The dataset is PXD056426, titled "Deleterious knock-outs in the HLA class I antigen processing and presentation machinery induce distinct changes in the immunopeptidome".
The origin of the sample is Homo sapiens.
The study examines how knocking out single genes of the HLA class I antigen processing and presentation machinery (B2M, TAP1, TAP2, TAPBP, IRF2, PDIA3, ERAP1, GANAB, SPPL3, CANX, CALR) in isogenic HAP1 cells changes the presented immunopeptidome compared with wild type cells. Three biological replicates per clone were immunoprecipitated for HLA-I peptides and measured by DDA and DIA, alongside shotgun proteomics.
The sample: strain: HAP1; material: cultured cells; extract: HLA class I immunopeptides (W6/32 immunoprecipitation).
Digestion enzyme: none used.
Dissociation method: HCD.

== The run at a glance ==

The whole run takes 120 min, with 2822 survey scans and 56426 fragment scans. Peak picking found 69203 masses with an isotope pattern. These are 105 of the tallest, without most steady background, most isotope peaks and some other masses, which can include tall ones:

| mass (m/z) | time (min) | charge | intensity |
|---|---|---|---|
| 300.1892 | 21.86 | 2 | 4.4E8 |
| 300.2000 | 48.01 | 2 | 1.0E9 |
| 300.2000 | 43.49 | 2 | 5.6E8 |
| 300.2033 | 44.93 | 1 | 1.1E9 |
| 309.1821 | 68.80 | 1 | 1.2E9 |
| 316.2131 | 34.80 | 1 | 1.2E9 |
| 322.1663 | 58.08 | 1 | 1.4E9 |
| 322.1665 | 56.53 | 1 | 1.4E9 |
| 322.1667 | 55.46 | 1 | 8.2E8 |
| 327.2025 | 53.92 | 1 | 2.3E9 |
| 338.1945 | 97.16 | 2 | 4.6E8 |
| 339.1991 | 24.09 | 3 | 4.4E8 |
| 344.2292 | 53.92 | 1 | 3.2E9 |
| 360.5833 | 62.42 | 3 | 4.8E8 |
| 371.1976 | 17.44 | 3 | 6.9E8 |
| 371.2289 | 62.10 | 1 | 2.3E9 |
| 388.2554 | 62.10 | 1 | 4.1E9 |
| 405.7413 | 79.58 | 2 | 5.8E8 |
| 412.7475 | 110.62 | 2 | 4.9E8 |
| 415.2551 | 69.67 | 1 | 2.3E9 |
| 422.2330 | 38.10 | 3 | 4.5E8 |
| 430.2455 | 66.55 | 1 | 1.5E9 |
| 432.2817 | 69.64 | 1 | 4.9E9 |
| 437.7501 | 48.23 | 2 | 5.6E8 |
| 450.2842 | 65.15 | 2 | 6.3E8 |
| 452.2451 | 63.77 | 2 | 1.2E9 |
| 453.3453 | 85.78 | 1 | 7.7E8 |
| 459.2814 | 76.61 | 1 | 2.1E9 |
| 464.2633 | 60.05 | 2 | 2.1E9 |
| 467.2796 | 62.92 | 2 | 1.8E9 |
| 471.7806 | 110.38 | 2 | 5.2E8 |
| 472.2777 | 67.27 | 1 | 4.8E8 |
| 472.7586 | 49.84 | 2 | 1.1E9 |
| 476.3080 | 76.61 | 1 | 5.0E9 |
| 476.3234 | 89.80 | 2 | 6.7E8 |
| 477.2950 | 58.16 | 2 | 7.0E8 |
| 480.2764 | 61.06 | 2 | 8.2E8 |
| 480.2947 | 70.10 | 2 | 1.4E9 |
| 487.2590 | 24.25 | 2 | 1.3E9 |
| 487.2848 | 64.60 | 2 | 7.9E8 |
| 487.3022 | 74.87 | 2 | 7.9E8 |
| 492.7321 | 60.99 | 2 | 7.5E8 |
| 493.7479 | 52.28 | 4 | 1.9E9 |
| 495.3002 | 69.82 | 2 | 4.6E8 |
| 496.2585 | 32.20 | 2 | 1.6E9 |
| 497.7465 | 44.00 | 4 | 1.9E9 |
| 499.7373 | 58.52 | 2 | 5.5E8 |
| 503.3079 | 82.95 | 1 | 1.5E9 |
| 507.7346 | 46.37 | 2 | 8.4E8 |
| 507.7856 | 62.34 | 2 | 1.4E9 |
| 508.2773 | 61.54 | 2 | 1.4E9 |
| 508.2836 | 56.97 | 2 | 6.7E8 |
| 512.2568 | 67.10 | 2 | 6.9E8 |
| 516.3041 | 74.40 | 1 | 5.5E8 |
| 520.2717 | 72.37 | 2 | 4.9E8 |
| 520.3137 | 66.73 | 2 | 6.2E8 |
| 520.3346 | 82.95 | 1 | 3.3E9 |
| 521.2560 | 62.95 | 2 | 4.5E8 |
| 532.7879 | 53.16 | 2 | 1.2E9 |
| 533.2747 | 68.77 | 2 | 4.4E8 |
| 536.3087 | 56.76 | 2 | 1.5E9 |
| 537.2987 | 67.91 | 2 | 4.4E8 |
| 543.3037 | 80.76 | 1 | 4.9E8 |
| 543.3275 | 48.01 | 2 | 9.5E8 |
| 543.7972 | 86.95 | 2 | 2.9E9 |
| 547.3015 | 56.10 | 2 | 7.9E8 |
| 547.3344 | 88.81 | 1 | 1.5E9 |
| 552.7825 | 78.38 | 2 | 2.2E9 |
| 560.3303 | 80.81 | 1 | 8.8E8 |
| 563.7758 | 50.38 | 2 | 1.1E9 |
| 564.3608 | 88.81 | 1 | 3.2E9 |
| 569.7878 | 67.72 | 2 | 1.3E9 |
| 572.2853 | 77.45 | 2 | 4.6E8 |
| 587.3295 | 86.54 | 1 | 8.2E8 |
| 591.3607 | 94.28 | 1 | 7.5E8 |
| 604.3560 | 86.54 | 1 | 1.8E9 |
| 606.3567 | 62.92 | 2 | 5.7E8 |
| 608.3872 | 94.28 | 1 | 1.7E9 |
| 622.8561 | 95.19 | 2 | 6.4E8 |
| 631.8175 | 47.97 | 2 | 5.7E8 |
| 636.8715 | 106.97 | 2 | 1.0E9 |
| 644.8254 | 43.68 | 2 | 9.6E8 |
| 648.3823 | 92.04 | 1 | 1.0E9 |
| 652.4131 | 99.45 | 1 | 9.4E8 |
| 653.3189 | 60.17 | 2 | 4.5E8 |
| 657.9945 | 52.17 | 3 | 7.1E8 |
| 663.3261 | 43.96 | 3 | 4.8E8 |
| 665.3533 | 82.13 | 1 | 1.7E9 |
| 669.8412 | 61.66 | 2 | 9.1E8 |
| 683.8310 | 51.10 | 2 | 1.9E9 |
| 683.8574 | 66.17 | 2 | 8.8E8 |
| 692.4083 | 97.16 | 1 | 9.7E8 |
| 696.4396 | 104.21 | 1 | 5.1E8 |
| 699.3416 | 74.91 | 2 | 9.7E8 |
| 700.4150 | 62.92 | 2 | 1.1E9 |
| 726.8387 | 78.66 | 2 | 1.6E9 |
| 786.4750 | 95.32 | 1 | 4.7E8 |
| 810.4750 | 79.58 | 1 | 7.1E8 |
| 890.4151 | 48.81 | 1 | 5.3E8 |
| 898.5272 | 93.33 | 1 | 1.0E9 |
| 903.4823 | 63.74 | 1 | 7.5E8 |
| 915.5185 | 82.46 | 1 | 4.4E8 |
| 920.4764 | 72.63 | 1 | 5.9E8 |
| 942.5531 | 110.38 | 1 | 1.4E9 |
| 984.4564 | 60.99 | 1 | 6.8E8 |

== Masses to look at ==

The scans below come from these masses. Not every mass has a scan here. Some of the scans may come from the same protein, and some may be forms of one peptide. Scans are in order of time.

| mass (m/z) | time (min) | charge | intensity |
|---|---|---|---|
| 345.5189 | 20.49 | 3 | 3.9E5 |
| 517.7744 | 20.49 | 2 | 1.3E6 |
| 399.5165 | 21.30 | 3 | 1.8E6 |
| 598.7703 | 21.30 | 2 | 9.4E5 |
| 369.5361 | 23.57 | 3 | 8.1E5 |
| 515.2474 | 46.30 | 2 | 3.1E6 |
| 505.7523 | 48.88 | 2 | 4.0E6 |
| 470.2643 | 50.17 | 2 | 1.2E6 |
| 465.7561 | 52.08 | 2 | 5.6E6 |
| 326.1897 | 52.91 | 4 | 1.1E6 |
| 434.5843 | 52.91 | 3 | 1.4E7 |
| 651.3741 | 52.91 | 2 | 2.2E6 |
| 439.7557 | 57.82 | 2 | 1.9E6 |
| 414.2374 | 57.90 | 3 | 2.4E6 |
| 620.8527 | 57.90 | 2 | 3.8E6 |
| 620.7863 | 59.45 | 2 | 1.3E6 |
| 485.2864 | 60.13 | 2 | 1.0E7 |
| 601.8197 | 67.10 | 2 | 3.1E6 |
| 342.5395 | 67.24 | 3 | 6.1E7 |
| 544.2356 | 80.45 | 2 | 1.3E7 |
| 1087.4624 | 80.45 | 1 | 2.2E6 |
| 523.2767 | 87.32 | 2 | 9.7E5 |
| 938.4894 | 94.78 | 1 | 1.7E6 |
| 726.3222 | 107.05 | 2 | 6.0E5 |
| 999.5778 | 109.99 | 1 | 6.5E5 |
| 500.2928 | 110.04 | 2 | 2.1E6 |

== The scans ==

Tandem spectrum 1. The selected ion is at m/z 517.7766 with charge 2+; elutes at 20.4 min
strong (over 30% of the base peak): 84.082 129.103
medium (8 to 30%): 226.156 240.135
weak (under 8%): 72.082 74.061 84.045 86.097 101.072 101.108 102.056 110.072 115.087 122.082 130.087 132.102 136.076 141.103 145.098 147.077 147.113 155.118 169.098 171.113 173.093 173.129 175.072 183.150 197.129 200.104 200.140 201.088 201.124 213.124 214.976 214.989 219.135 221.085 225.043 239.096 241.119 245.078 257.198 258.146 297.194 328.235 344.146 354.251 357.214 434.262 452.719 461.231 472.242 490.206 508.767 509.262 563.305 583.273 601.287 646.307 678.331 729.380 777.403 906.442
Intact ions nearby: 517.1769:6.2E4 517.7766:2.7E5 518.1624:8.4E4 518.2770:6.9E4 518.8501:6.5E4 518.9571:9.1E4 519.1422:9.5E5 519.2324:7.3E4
Best hit: KEVDEKSSL [high]
Assignments: immonium K-NH3 (84.082), b2-H2O+ (240.135), immonium V (72.082), precursor-NH3++ (509.262), immonium L/I (86.097), y2+ (219.135), y1+ (132.102), y7+ (777.403), a1+ (101.108), b2+ (258.146), y8+ (906.442), immonium E-H2O (84.045), y5+ (563.305), b4+ (472.242), immonium E (102.056), precursor-H2O++ (508.767), b5+ (601.287), b6+ (729.380), b2-NH3+ (241.119), b3+ (357.214), y4+ (434.262), y6+ (678.331), y2-H2O+ (201.124), EVD internal (344.146), b5-H2O+ (583.273)

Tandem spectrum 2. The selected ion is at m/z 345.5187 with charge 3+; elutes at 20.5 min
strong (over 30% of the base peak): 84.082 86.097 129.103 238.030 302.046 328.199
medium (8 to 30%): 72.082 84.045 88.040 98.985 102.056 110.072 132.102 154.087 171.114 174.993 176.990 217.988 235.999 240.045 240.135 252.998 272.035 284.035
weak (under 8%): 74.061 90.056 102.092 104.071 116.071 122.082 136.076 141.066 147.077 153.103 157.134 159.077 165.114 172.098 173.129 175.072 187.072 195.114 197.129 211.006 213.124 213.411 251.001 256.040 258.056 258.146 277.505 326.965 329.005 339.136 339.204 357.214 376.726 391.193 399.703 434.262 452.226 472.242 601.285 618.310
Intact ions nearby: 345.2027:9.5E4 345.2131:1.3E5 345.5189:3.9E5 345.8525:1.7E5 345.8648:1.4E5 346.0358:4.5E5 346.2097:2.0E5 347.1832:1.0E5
The same neutral mass as scan 1, at another charge and at about the same time. The peaks in common include scan 1's b2+, b3+, b4+, b5+, y1+ and y4+.
Best hit: KEVDEKSSL [high]
Assignments: immonium L/I (86.097), immonium K-NH3 (84.082), immonium V (72.082), y1+ (132.102), b2-H2O+ (240.135), immonium E (102.056), immonium D (88.040), immonium E-H2O (84.045), b3+ (357.214), b4+ (472.242), b2+ (258.146), b5+ (601.285), b8++ (452.226), y4+ (434.262), b7-H2O++ (399.703), b3-H2O+ (339.204)

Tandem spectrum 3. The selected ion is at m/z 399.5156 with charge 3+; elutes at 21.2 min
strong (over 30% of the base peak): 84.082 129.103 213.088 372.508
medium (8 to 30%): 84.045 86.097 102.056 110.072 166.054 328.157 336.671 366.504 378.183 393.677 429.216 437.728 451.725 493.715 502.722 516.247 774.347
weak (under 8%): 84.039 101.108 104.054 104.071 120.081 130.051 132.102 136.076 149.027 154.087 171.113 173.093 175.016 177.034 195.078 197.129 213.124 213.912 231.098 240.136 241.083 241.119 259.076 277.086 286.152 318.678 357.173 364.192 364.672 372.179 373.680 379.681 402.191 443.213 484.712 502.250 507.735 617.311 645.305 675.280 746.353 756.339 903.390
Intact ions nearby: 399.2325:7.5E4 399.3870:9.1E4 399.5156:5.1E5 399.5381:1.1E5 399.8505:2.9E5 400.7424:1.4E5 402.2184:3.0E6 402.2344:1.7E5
Best hit: KEEERMVEM(ox) [high]
Assignments: immonium K-NH3 (84.082), y1+ (166.054), immonium E (102.056), immonium E-H2O (84.045), b7++ (451.725), b5++ (336.671), precursor-CH4SO+++ (378.183), b5-NH3++ (328.157), b6-NH3++ (393.677), b8++ (516.247), b6++ (402.191), b7-NH3++ (443.213), y2-CH4SO+ (231.098), y6-CH4SO+ (746.353), y2-H2O+ (277.086), immonium M (104.054), b2-H2O+ (240.136), b8-NH3++ (507.735), b2-NH3+ (241.119), a1+ (101.108), y5-CH4SO+ (617.311)

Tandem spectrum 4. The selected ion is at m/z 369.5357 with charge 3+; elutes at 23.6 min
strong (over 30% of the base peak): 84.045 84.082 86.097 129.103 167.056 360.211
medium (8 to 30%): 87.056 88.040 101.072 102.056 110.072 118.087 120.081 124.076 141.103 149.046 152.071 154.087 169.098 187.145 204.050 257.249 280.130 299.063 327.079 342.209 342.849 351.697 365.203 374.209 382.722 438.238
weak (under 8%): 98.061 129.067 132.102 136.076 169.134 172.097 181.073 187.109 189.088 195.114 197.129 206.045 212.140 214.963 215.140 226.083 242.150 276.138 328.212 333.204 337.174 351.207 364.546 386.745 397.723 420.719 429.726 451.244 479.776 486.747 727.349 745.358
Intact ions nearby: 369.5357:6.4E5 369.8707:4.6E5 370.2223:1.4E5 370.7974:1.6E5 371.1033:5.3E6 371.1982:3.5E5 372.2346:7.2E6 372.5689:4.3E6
Best hit: KM(ox)KETLQNV [high]
Assignments: immonium L/I (86.097), immonium K-NH3 (84.082), immonium E-H2O (84.045), immonium Q (101.072), y1+ (118.087), b6++ (374.209), immonium N (87.056), b6-H2O++ (365.203), immonium E (102.056), b7++ (438.238), b2-CH4SO+ (212.140), b7-NH3++ (429.726), b8-NH3++ (486.747), b2+ (276.138)

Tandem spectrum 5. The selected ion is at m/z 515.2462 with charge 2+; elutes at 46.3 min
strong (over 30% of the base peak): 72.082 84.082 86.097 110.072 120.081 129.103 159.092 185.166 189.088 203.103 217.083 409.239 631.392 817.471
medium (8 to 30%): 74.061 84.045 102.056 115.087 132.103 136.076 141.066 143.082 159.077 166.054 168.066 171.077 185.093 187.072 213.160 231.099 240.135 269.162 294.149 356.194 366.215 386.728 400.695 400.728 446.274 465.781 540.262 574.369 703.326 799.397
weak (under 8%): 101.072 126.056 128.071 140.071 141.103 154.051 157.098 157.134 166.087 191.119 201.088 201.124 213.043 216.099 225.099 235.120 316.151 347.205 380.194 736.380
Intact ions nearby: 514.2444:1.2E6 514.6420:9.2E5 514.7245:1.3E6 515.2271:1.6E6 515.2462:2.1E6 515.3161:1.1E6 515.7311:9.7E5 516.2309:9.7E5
Best hit: TEENSLSHL [fairly high]
Assignments: immonium L/I (86.097), a2+ (203.103), immonium H (110.072), b2+ (231.099), immonium E (102.056), y2+ (269.162), a1+ (74.061), y3+ (356.194), y1+ (132.103), immonium E-H2O (84.045), y7+ (799.397)
Likely also present: VIWGKVTRA, 2+, precursor 515.32. Ions: b2+ (213.160), y3+ (347.205), y4+ (446.274), y5+ (574.369), y6+ (631.392), y7+ (817.471)

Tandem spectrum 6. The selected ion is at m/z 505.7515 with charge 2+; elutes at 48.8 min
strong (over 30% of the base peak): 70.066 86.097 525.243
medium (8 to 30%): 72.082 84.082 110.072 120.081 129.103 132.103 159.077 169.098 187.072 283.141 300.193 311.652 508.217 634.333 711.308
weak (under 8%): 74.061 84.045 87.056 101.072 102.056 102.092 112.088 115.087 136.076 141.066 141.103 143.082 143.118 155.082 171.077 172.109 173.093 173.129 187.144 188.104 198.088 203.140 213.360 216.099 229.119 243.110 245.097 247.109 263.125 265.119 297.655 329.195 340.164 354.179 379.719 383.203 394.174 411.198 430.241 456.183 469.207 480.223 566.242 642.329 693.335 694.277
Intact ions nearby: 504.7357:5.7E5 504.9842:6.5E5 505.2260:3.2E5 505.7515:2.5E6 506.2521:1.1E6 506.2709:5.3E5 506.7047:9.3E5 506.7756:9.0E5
Best hit: GEPGQAGNPAL [high]
Assignments: immonium P (70.066), immonium L/I (86.097), PGQAGN internal (525.243), y1+ (132.103), y3+ (300.193), a2+ (159.077), b2+ (187.072), PGQ internal (283.141), b8+ (711.308), PA internal (169.098), immonium Q (101.072), PA-CO internal (141.103), immonium E-H2O (84.045), PG internal (155.082), PGQA internal (354.179), immonium E (102.056), immonium N (87.056), PGQAG internal (411.198), b8-NH3+ (694.277), y2+ (203.140), b5+ (469.207), AGNP internal (340.164), AGN internal (243.110)

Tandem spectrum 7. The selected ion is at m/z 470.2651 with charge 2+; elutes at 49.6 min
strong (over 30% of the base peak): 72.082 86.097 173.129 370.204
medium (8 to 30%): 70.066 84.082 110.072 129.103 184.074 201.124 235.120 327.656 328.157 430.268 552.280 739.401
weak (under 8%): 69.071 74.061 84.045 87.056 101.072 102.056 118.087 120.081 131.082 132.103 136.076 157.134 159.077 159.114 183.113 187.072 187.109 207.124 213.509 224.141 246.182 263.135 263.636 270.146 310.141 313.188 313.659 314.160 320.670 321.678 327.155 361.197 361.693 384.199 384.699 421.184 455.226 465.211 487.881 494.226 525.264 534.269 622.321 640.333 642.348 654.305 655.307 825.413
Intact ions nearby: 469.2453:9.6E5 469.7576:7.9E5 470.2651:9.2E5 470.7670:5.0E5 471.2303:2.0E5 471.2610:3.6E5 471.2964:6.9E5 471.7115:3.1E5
Best hit: SLPPDPSKV [high]
Assignments: immonium L/I (86.097), a2+ (173.129), y7++ (370.204), immonium V (72.082), immonium P (70.066), b2+ (201.124), y7+ (739.401), y4+ (430.268), immonium K-NH3 (84.082), PPD internal (310.141), y1+ (118.087), y6+ (642.348), y6++ (321.678), y7-NH3++ (361.693), PPDPSK internal (622.321), PPDPS internal (494.226), PSK internal (313.188), b2-H2O+ (183.113), y2+ (246.182), y7-H2O++ (361.197), y4-NH3++ (207.124)

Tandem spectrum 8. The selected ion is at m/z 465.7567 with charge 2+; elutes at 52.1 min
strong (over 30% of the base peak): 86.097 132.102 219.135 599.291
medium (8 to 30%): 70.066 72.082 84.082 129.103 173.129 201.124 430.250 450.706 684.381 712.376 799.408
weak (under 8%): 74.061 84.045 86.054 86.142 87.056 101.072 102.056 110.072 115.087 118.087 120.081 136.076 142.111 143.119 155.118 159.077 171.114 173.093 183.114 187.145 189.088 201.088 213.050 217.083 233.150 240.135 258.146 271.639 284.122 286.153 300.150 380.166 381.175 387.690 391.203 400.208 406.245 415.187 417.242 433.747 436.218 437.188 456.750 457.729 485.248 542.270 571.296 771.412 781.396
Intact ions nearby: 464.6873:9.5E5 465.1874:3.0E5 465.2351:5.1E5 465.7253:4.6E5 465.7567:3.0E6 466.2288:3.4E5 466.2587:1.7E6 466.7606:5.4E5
Best hit: REAGAGGLSI [high]
Assignments: immonium L/I (86.097), y2+ (219.135), y1+ (132.102), b7+ (599.291), b8+ (712.376), a8+ (684.381), y2-H2O+ (201.124), b9+ (799.408), b9++ (400.208), precursor-H2O++ (456.750), b9-H2O+ (781.396), b6+ (542.270), b5+ (485.248), a9+ (771.412), GL-CO internal (143.119), b6++ (271.639), immonium E (102.056), b7++ (300.150), immonium E-H2O (84.045), EA internal (201.088), EA-CO internal (173.093), b9-H2O++ (391.203), b2+ (286.153), GL internal (171.114), GLS-H2O internal (240.135), a7+ (571.296), GLS internal (258.146)

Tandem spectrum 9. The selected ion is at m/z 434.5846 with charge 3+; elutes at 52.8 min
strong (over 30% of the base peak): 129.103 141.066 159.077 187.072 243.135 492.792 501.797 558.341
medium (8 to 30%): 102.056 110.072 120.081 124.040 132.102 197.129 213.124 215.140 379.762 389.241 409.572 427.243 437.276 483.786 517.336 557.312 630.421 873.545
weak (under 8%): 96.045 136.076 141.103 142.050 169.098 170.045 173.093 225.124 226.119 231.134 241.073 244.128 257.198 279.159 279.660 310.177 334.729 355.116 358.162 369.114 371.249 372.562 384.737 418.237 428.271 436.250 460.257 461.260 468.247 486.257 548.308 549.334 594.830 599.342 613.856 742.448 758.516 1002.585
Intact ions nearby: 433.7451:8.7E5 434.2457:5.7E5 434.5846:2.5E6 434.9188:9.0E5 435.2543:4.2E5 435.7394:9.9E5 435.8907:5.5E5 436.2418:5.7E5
Best hit: GEIEDKLKKEL [high]
Assignments: a2+ (159.077), b2+ (187.072), y9++ (558.341), y8-H2O++ (492.792), y8++ (501.797), y2-H2O+ (243.135), immonium E (102.056), y7++ (437.276), y1+ (132.102), y6++ (379.762), y4+ (517.336), y3+ (389.241), y7+ (873.545), y5+ (630.421), DK internal (244.128), y9-H2O++ (549.334), y7-H2O++ (428.271), y8+ (1002.585), y10-H2O++ (613.856), y6+ (758.516), IEDK internal (486.257), IED internal (358.162), KK internal (257.198), y6-NH3++ (371.249), y9+++ (372.562)

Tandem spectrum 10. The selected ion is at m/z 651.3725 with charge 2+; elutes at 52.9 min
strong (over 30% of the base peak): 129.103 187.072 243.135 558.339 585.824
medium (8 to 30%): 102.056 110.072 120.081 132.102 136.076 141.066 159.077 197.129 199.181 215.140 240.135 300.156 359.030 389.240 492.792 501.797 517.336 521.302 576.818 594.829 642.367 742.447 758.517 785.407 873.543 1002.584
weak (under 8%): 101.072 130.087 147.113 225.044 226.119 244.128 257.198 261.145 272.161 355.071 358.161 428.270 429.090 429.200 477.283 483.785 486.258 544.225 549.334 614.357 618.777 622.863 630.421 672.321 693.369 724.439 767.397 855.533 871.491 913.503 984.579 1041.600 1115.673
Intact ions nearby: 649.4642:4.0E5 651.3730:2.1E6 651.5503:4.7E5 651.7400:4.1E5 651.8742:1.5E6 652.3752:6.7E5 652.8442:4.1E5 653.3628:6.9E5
The same neutral mass as scan 9, in a different charge state and at about the same time. Shared peaks include that scan's y3+, y4+, y5+, y6+, y7+, y8+, y8++ and y9++.
Best hit: GEIEDKLKKEL [high]
Assignments: y2-H2O+ (243.135), b2+ (187.072), b10++ (585.824), y9++ (558.339), y3+ (389.240), b3+ (300.156), a2+ (159.077), b7+ (785.407), precursor-H2O++ (642.367), y8-H2O++ (492.792), y8+ (1002.584), y7+ (873.543), b10-H2O++ (576.818), b9++ (521.302), y4+ (517.336), y8++ (501.797), y6+ (758.517), immonium E (102.056), y1+ (132.102), a3+ (272.161), b8+ (913.503), KK internal (257.198), y9+ (1115.673), b4+ (429.200), IED internal (358.161), y5+ (630.421), IEDK internal (486.258), y7-H2O++ (428.270), b9+ (1041.600), y8-H2O+ (984.579), y10++ (622.863), y2+ (261.145), DK internal (244.128), b7-H2O+ (767.397), y9-H2O++ (549.334), y7-H2O+ (855.533), b6+ (672.321), b5+ (544.225)

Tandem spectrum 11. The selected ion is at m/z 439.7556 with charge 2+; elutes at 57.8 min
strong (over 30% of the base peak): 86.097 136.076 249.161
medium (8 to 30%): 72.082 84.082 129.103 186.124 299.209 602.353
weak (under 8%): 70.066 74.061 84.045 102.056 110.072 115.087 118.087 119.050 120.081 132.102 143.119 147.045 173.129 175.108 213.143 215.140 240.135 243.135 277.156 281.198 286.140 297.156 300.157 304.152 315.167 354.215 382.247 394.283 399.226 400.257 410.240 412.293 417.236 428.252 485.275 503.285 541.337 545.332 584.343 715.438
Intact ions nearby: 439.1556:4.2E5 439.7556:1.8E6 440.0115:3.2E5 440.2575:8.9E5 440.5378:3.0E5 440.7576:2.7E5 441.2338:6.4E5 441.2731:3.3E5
Best hit: unidentified

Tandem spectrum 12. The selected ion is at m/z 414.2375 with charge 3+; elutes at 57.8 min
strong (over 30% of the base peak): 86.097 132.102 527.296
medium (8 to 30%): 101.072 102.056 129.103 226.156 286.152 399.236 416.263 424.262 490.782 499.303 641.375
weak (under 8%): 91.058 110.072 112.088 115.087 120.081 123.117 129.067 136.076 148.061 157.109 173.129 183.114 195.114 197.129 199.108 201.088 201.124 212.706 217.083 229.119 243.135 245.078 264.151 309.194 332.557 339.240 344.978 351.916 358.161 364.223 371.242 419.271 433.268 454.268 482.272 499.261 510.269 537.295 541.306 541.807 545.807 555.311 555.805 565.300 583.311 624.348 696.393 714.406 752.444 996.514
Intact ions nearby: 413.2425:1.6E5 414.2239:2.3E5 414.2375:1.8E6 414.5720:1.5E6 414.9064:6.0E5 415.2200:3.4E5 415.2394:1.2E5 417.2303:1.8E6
Best hit: RELQPKLDEL [high]
Assignments: immonium L/I (86.097), y1+ (132.102), b4+ (527.296), b3+ (399.236), b2+ (286.152), b8++ (490.782), PK internal (226.156), immonium Q (101.072), immonium E (102.056), b7-H2O++ (424.262), a4+ (499.303), a3+ (371.242), b7++ (433.268), PKLDE internal (583.311), PKLD internal (454.268), LD internal (229.119), b6+ (752.444), y2-H2O+ (243.135), y6+ (714.406), b5+ (624.348), PKL internal (339.240), LD-CO internal (201.124), b4++ (264.151), b4-NH3+ (510.269), DE internal (245.078), y3-H2O+ (358.161), y6-H2O+ (696.393), immonium R-NH3 (112.088), b8-NH3++ (482.272), DE-CO internal (217.083)

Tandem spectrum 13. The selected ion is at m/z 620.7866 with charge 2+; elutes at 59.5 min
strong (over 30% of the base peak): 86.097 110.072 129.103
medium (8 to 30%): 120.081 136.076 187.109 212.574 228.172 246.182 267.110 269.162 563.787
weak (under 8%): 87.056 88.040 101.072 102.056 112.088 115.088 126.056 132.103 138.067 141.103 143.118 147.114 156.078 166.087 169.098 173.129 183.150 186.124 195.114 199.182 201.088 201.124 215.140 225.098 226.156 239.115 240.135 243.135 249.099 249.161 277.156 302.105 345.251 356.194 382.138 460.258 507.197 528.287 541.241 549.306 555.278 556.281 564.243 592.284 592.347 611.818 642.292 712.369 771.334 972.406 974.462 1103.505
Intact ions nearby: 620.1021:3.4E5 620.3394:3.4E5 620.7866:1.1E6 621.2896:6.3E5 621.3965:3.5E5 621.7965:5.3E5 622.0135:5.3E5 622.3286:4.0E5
Best hit: HEDFLENSHL [high]
Assignments: immonium H (110.072), immonium L/I (86.097), immonium F (120.081), b2+ (267.110), y2+ (269.162), LE internal (243.135), b8+ (972.406), b2-H2O+ (249.099), immonium E (102.056), y1+ (132.103), a2+ (239.115), LE-CO internal (215.140), SH internal (225.098), b3+ (382.138), y8+ (974.462), y3+ (356.194), b5+ (642.292), immonium N (87.056), b6+ (771.334), y6+ (712.369), y9+ (1103.505), immonium D (88.040)

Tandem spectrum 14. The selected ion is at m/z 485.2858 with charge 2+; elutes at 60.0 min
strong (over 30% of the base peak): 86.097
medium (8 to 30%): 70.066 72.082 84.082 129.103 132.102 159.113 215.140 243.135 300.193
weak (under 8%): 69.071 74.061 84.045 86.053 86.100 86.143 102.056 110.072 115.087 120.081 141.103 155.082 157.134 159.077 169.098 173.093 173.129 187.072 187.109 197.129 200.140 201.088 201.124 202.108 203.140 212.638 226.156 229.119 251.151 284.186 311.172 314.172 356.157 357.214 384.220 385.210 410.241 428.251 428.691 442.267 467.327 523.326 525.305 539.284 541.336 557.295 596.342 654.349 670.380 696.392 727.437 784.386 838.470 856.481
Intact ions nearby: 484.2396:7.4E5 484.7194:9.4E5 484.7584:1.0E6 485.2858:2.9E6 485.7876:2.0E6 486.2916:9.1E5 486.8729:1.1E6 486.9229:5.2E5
Best hit: IEAKVEPAL [high]
Assignments: immonium L/I (86.097), y1+ (132.102), a2+ (215.140), immonium P (70.066), b2+ (243.135), immonium V (72.082), immonium K-NH3 (84.082), y3+ (300.193), immonium E (102.056), EA-CO internal (173.093), PA internal (169.098), y7+ (727.437), EAKV internal (428.251), EA internal (201.088), y2+ (203.140), AK internal (200.140), b7++ (384.220), b6+ (670.380), b8+ (838.470), immonium E-H2O (84.045), y8+ (856.481), PA-CO internal (141.103), b5+ (541.336), b3+ (314.172), VE-CO internal (201.124), VE internal (229.119), KVE internal (357.214), b4+ (442.267), b5-H2O+ (523.326)

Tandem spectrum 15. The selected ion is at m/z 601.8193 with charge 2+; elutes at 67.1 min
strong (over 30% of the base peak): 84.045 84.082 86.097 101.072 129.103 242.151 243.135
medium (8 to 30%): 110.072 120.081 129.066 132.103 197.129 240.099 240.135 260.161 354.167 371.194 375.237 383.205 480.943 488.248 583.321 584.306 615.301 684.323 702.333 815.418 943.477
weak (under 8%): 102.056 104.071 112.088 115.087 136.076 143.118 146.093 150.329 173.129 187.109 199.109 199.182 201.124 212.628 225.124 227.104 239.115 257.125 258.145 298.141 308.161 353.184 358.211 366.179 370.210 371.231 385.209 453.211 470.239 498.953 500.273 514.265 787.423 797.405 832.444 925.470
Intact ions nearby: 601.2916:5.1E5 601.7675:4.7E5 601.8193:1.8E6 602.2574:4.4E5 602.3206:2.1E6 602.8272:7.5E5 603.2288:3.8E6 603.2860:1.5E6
Best hit: KELEDSLQQL [high]
Assignments: immonium L/I (86.097), immonium Q (101.072), y2-H2O+ (242.151), y2-NH3+ (243.135), immonium K-NH3 (84.082), immonium E-H2O (84.045), b7+ (815.418), b6+ (702.333), y1+ (132.103), y2+ (260.161), b8+ (943.477), y3-NH3+ (371.194), b6-H2O+ (684.323), b5+ (615.301), b2-H2O+ (240.135), immonium E (102.056), b7-H2O+ (797.405), y3-H2O+ (370.210), b3+ (371.231), a7+ (787.423), b4+ (500.273), b2+ (258.145), b8-H2O+ (925.470)

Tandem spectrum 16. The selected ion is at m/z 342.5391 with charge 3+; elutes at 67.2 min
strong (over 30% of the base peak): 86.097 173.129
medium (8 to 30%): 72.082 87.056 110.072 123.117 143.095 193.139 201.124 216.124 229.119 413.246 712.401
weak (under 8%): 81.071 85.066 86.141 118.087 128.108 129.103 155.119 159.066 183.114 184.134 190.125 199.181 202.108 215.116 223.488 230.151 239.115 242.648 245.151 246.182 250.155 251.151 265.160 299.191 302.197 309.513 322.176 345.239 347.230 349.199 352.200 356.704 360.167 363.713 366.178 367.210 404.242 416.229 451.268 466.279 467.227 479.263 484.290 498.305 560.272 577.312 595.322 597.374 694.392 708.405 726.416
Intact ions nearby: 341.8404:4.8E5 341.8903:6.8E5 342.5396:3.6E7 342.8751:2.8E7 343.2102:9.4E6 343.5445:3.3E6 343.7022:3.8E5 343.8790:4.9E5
Best hit: SLLDLHTKV [high]
Assignments: a2+ (173.129), immonium L/I (86.097), immonium V (72.082), b2+ (201.124), immonium H (110.072), y6+ (712.401), LD internal (229.119), y7++ (413.246), y5++ (299.191), y4+ (484.290), y1+ (118.087), LH internal (251.151), y3+ (347.230), y6++ (356.704), DLH internal (366.178), TK internal (230.151), HT internal (239.115), y5+ (597.374), DLHT internal (467.227), b2-H2O+ (183.114), y4++ (242.648), y2+ (246.182), y4-H2O+ (466.279), y7-H2O++ (404.242), LHT internal (352.200), HTK internal (367.210), HTK-H2O internal (349.199), LDLH internal (479.263), y6-H2O+ (694.392)

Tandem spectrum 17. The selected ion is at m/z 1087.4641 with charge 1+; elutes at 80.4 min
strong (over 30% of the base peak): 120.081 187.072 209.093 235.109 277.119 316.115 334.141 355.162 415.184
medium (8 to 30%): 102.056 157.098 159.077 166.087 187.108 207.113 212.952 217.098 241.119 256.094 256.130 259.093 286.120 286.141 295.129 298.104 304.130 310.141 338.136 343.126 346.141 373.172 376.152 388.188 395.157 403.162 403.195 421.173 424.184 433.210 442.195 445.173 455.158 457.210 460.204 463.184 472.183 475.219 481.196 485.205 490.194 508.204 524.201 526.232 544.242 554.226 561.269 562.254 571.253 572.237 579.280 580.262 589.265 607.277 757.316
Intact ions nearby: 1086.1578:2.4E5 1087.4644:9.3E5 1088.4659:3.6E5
Best hit: GEFSSVGEEF [high]
Assignments: immonium F (120.081), b2+ (187.072), b3+ (334.141), GEE internal (316.115), y2-H2O+ (277.119), VGEE internal (415.184), VGE internal (286.141), b5-H2O+ (490.194), b6-H2O+ (589.265), y2+ (295.129), b4+ (421.173), y4-H2O+ (463.184), y1+ (166.087), y5+ (580.262), GEE-H2O internal (298.104), a2+ (159.077), b6+ (607.277), y4+ (481.196), a6+ (579.280), SVGE internal (373.172), b5+ (508.204), y5-H2O+ (562.254), immonium E (102.056)

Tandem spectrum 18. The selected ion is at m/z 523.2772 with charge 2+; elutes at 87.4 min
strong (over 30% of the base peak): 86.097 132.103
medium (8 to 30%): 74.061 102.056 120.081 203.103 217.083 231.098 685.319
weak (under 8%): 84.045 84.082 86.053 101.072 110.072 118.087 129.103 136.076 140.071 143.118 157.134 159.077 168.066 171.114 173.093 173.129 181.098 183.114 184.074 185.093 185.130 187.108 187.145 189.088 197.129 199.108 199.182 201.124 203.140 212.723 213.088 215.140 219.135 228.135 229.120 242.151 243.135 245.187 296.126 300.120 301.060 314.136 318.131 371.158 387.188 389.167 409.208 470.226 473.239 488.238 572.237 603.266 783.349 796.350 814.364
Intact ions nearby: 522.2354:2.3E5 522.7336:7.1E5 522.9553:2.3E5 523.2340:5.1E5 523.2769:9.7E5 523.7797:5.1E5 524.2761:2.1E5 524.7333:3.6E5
Best hit: SETAVDPTLL [high]
Assignments: immonium L/I (86.097), y1+ (132.103), ET-CO internal (203.103), ET internal (231.098), immonium T (74.061), immonium E (102.056), b2+ (217.083), a2+ (189.088), immonium E-H2O (84.045), y2+ (245.187), b4-H2O+ (371.158), DP-CO internal (185.093), DP internal (213.088), b4+ (389.167), TA internal (173.093), DPT-H2O internal (296.126), b3+ (318.131), TL internal (215.140), b5+ (488.238), PT-H2O internal (181.098), TL-H2O internal (197.129), DPT internal (314.136), AV-CO internal (143.118), TL-CO internal (187.145), b3-H2O+ (300.120), b5-H2O+ (470.226), TAVD internal (387.188), b8-H2O+ (783.349), PT internal (199.108), b6+ (603.266), AV internal (171.114)

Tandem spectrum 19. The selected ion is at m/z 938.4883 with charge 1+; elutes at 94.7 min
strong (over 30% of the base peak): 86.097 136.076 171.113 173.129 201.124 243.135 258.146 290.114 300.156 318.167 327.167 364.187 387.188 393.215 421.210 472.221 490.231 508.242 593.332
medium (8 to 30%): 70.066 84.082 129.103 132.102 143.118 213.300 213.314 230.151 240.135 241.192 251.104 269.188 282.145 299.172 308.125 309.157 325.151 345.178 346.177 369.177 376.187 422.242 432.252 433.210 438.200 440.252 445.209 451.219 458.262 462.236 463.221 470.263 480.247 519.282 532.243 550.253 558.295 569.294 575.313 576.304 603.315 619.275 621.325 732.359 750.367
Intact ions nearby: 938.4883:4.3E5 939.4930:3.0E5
Best hit: SLYSGIEGL [high]
Assignments: immonium Y (136.076), immonium L/I (86.097), b5-H2O+ (490.231), y3-H2O+ (300.156), SGI internal (258.146), SGIE internal (387.188), b2+ (201.124), y3+ (318.167), b5+ (508.242), a6+ (593.332), y2-H2O+ (171.113), b3+ (364.187), a2+ (173.129), LYSG internal (421.210), YSG-H2O internal (290.114), a5+ (480.247), YSG internal (308.125), y1+ (132.102), b6-H2O+ (603.315), b6+ (621.325), b4+ (451.219), SGI-H2O internal (240.135), b4-H2O+ (433.210), y5-H2O+ (470.263), b7-H2O+ (732.359), b7+ (750.367)

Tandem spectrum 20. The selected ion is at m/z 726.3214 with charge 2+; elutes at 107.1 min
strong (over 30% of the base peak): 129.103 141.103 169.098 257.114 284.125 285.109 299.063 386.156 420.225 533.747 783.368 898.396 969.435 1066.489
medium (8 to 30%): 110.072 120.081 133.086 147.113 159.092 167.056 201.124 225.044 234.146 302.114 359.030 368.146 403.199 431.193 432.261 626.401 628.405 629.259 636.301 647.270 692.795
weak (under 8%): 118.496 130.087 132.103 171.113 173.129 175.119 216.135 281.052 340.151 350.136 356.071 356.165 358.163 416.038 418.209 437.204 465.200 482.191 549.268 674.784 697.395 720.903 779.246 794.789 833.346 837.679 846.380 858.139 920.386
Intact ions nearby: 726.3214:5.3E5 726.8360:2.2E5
Best hit: unassigned

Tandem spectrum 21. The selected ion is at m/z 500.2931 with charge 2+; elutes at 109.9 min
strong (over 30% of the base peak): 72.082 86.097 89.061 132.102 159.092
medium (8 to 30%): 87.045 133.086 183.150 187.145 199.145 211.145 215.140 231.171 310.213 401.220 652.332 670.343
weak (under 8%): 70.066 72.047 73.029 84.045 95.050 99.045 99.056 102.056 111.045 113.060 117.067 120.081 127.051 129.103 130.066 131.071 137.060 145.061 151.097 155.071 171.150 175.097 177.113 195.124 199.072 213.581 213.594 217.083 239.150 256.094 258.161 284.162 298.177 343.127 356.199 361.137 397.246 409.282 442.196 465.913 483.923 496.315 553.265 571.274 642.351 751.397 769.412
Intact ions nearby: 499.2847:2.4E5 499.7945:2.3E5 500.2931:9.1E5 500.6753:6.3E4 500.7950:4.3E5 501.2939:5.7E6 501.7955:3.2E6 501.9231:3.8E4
Best hit: GSESPIVVVL [high]
Assignments: immonium V (72.082), immonium L/I (86.097), y1+ (132.102), y2+ (231.171), PIV internal (310.213), b7+ (670.343), PI internal (211.145), VV internal (199.145), PI-CO internal (183.150), b7-H2O+ (652.332), immonium P (70.066), VV-CO internal (171.150), b2+ (145.061), PIVV internal (409.282), immonium E (102.056), SPI internal (298.177), b6+ (571.274), SPIV internal (397.246), a2+ (117.067), b3-H2O+ (256.094), b2-H2O+ (127.051), b8+ (769.412), b8-H2O+ (751.397), SE internal (217.083), immonium E-H2O (84.045), b4+ (361.137), b6-H2O+ (553.265), b4-H2O+ (343.127), a7+ (642.351), SE-H2O internal (199.072)

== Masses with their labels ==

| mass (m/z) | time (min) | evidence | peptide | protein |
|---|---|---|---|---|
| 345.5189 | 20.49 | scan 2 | KEVDEKSSL | SYNE2 |
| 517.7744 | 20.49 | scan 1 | KEVDEKSSL | SYNE2 |
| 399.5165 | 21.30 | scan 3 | KEEERMVEM(ox) | SPC25 |
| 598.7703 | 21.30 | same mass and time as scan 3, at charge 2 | KEEERMVEM(ox) | SPC25 |
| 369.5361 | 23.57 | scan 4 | KM(ox)KETLQNV | SPART |
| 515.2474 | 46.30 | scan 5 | TEENSLSHL | GOLGB1 |
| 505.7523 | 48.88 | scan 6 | GEPGQAGNPAL | FLNB |
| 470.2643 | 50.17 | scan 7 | SLPPDPSKV | FLNB |
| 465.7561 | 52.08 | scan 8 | REAGAGGLSI | FLNB (or a close relative) |
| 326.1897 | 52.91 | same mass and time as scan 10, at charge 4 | GEIEDKLKKEL | GOLGB1 |
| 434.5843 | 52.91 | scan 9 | GEIEDKLKKEL | GOLGB1 |
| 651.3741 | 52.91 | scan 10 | GEIEDKLKKEL | GOLGB1 |
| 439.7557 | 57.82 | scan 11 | unknown | - |
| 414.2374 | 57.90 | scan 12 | RELQPKLDEL | GOLGB1 |
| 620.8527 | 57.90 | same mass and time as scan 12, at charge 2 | RELQPKLDEL | GOLGB1 |
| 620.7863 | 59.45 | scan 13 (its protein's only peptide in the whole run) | HEDFLENSHL | FBXO36 (rests on one peptide) |
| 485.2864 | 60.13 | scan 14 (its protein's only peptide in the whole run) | IEAKVEPAL | RTKN2 (rests on one peptide) |
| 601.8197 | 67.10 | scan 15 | KELEDSLQQL | SYNE2 |
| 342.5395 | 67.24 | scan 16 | SLLDLHTKV | UTP20 |
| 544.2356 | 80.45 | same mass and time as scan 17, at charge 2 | GEFSSVGEEF | SPART |
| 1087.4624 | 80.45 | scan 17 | GEFSSVGEEF | SPART |
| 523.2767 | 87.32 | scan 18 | SETAVDPTLL | VPS13A |
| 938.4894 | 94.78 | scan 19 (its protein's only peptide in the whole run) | SLYSGIEGL | PARD3 (rests on one peptide) |
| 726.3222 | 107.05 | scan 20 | unknown | - |
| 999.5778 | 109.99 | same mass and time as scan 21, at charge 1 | GSESPIVVVL | SEC11A (or a close relative) |
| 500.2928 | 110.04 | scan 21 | GSESPIVVVL | SEC11A (or a close relative) |

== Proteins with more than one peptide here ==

- Scans 1, 2 and 15: 2 peptides of Nesprin-2 (SYNE2, Q8WXH0). These scans cover residues 1936-1945 and 4996-5004 of its 6885 residues.
- Scans 4 and 17: 2 peptides of Spartin (SPART, Q8N0X7). These scans cover residues 80-88 and 192-201 of its 666 residues.
- Scans 5, 9, 10 and 12: 3 peptides of Golgin subfamily B member 1 (GOLGB1, Q14789). These scans cover residues 1388-1397, 2674-2684 and 2795-2803 of its 3259 residues.
- Scans 6, 7 and 8: 3 peptides of Filamin-B (FLNB, O75369). These scans cover residues 1035-1043, 2219-2228 and 2376-2386 of its 2602 residues. 1 of the peptides could also come from a close relative.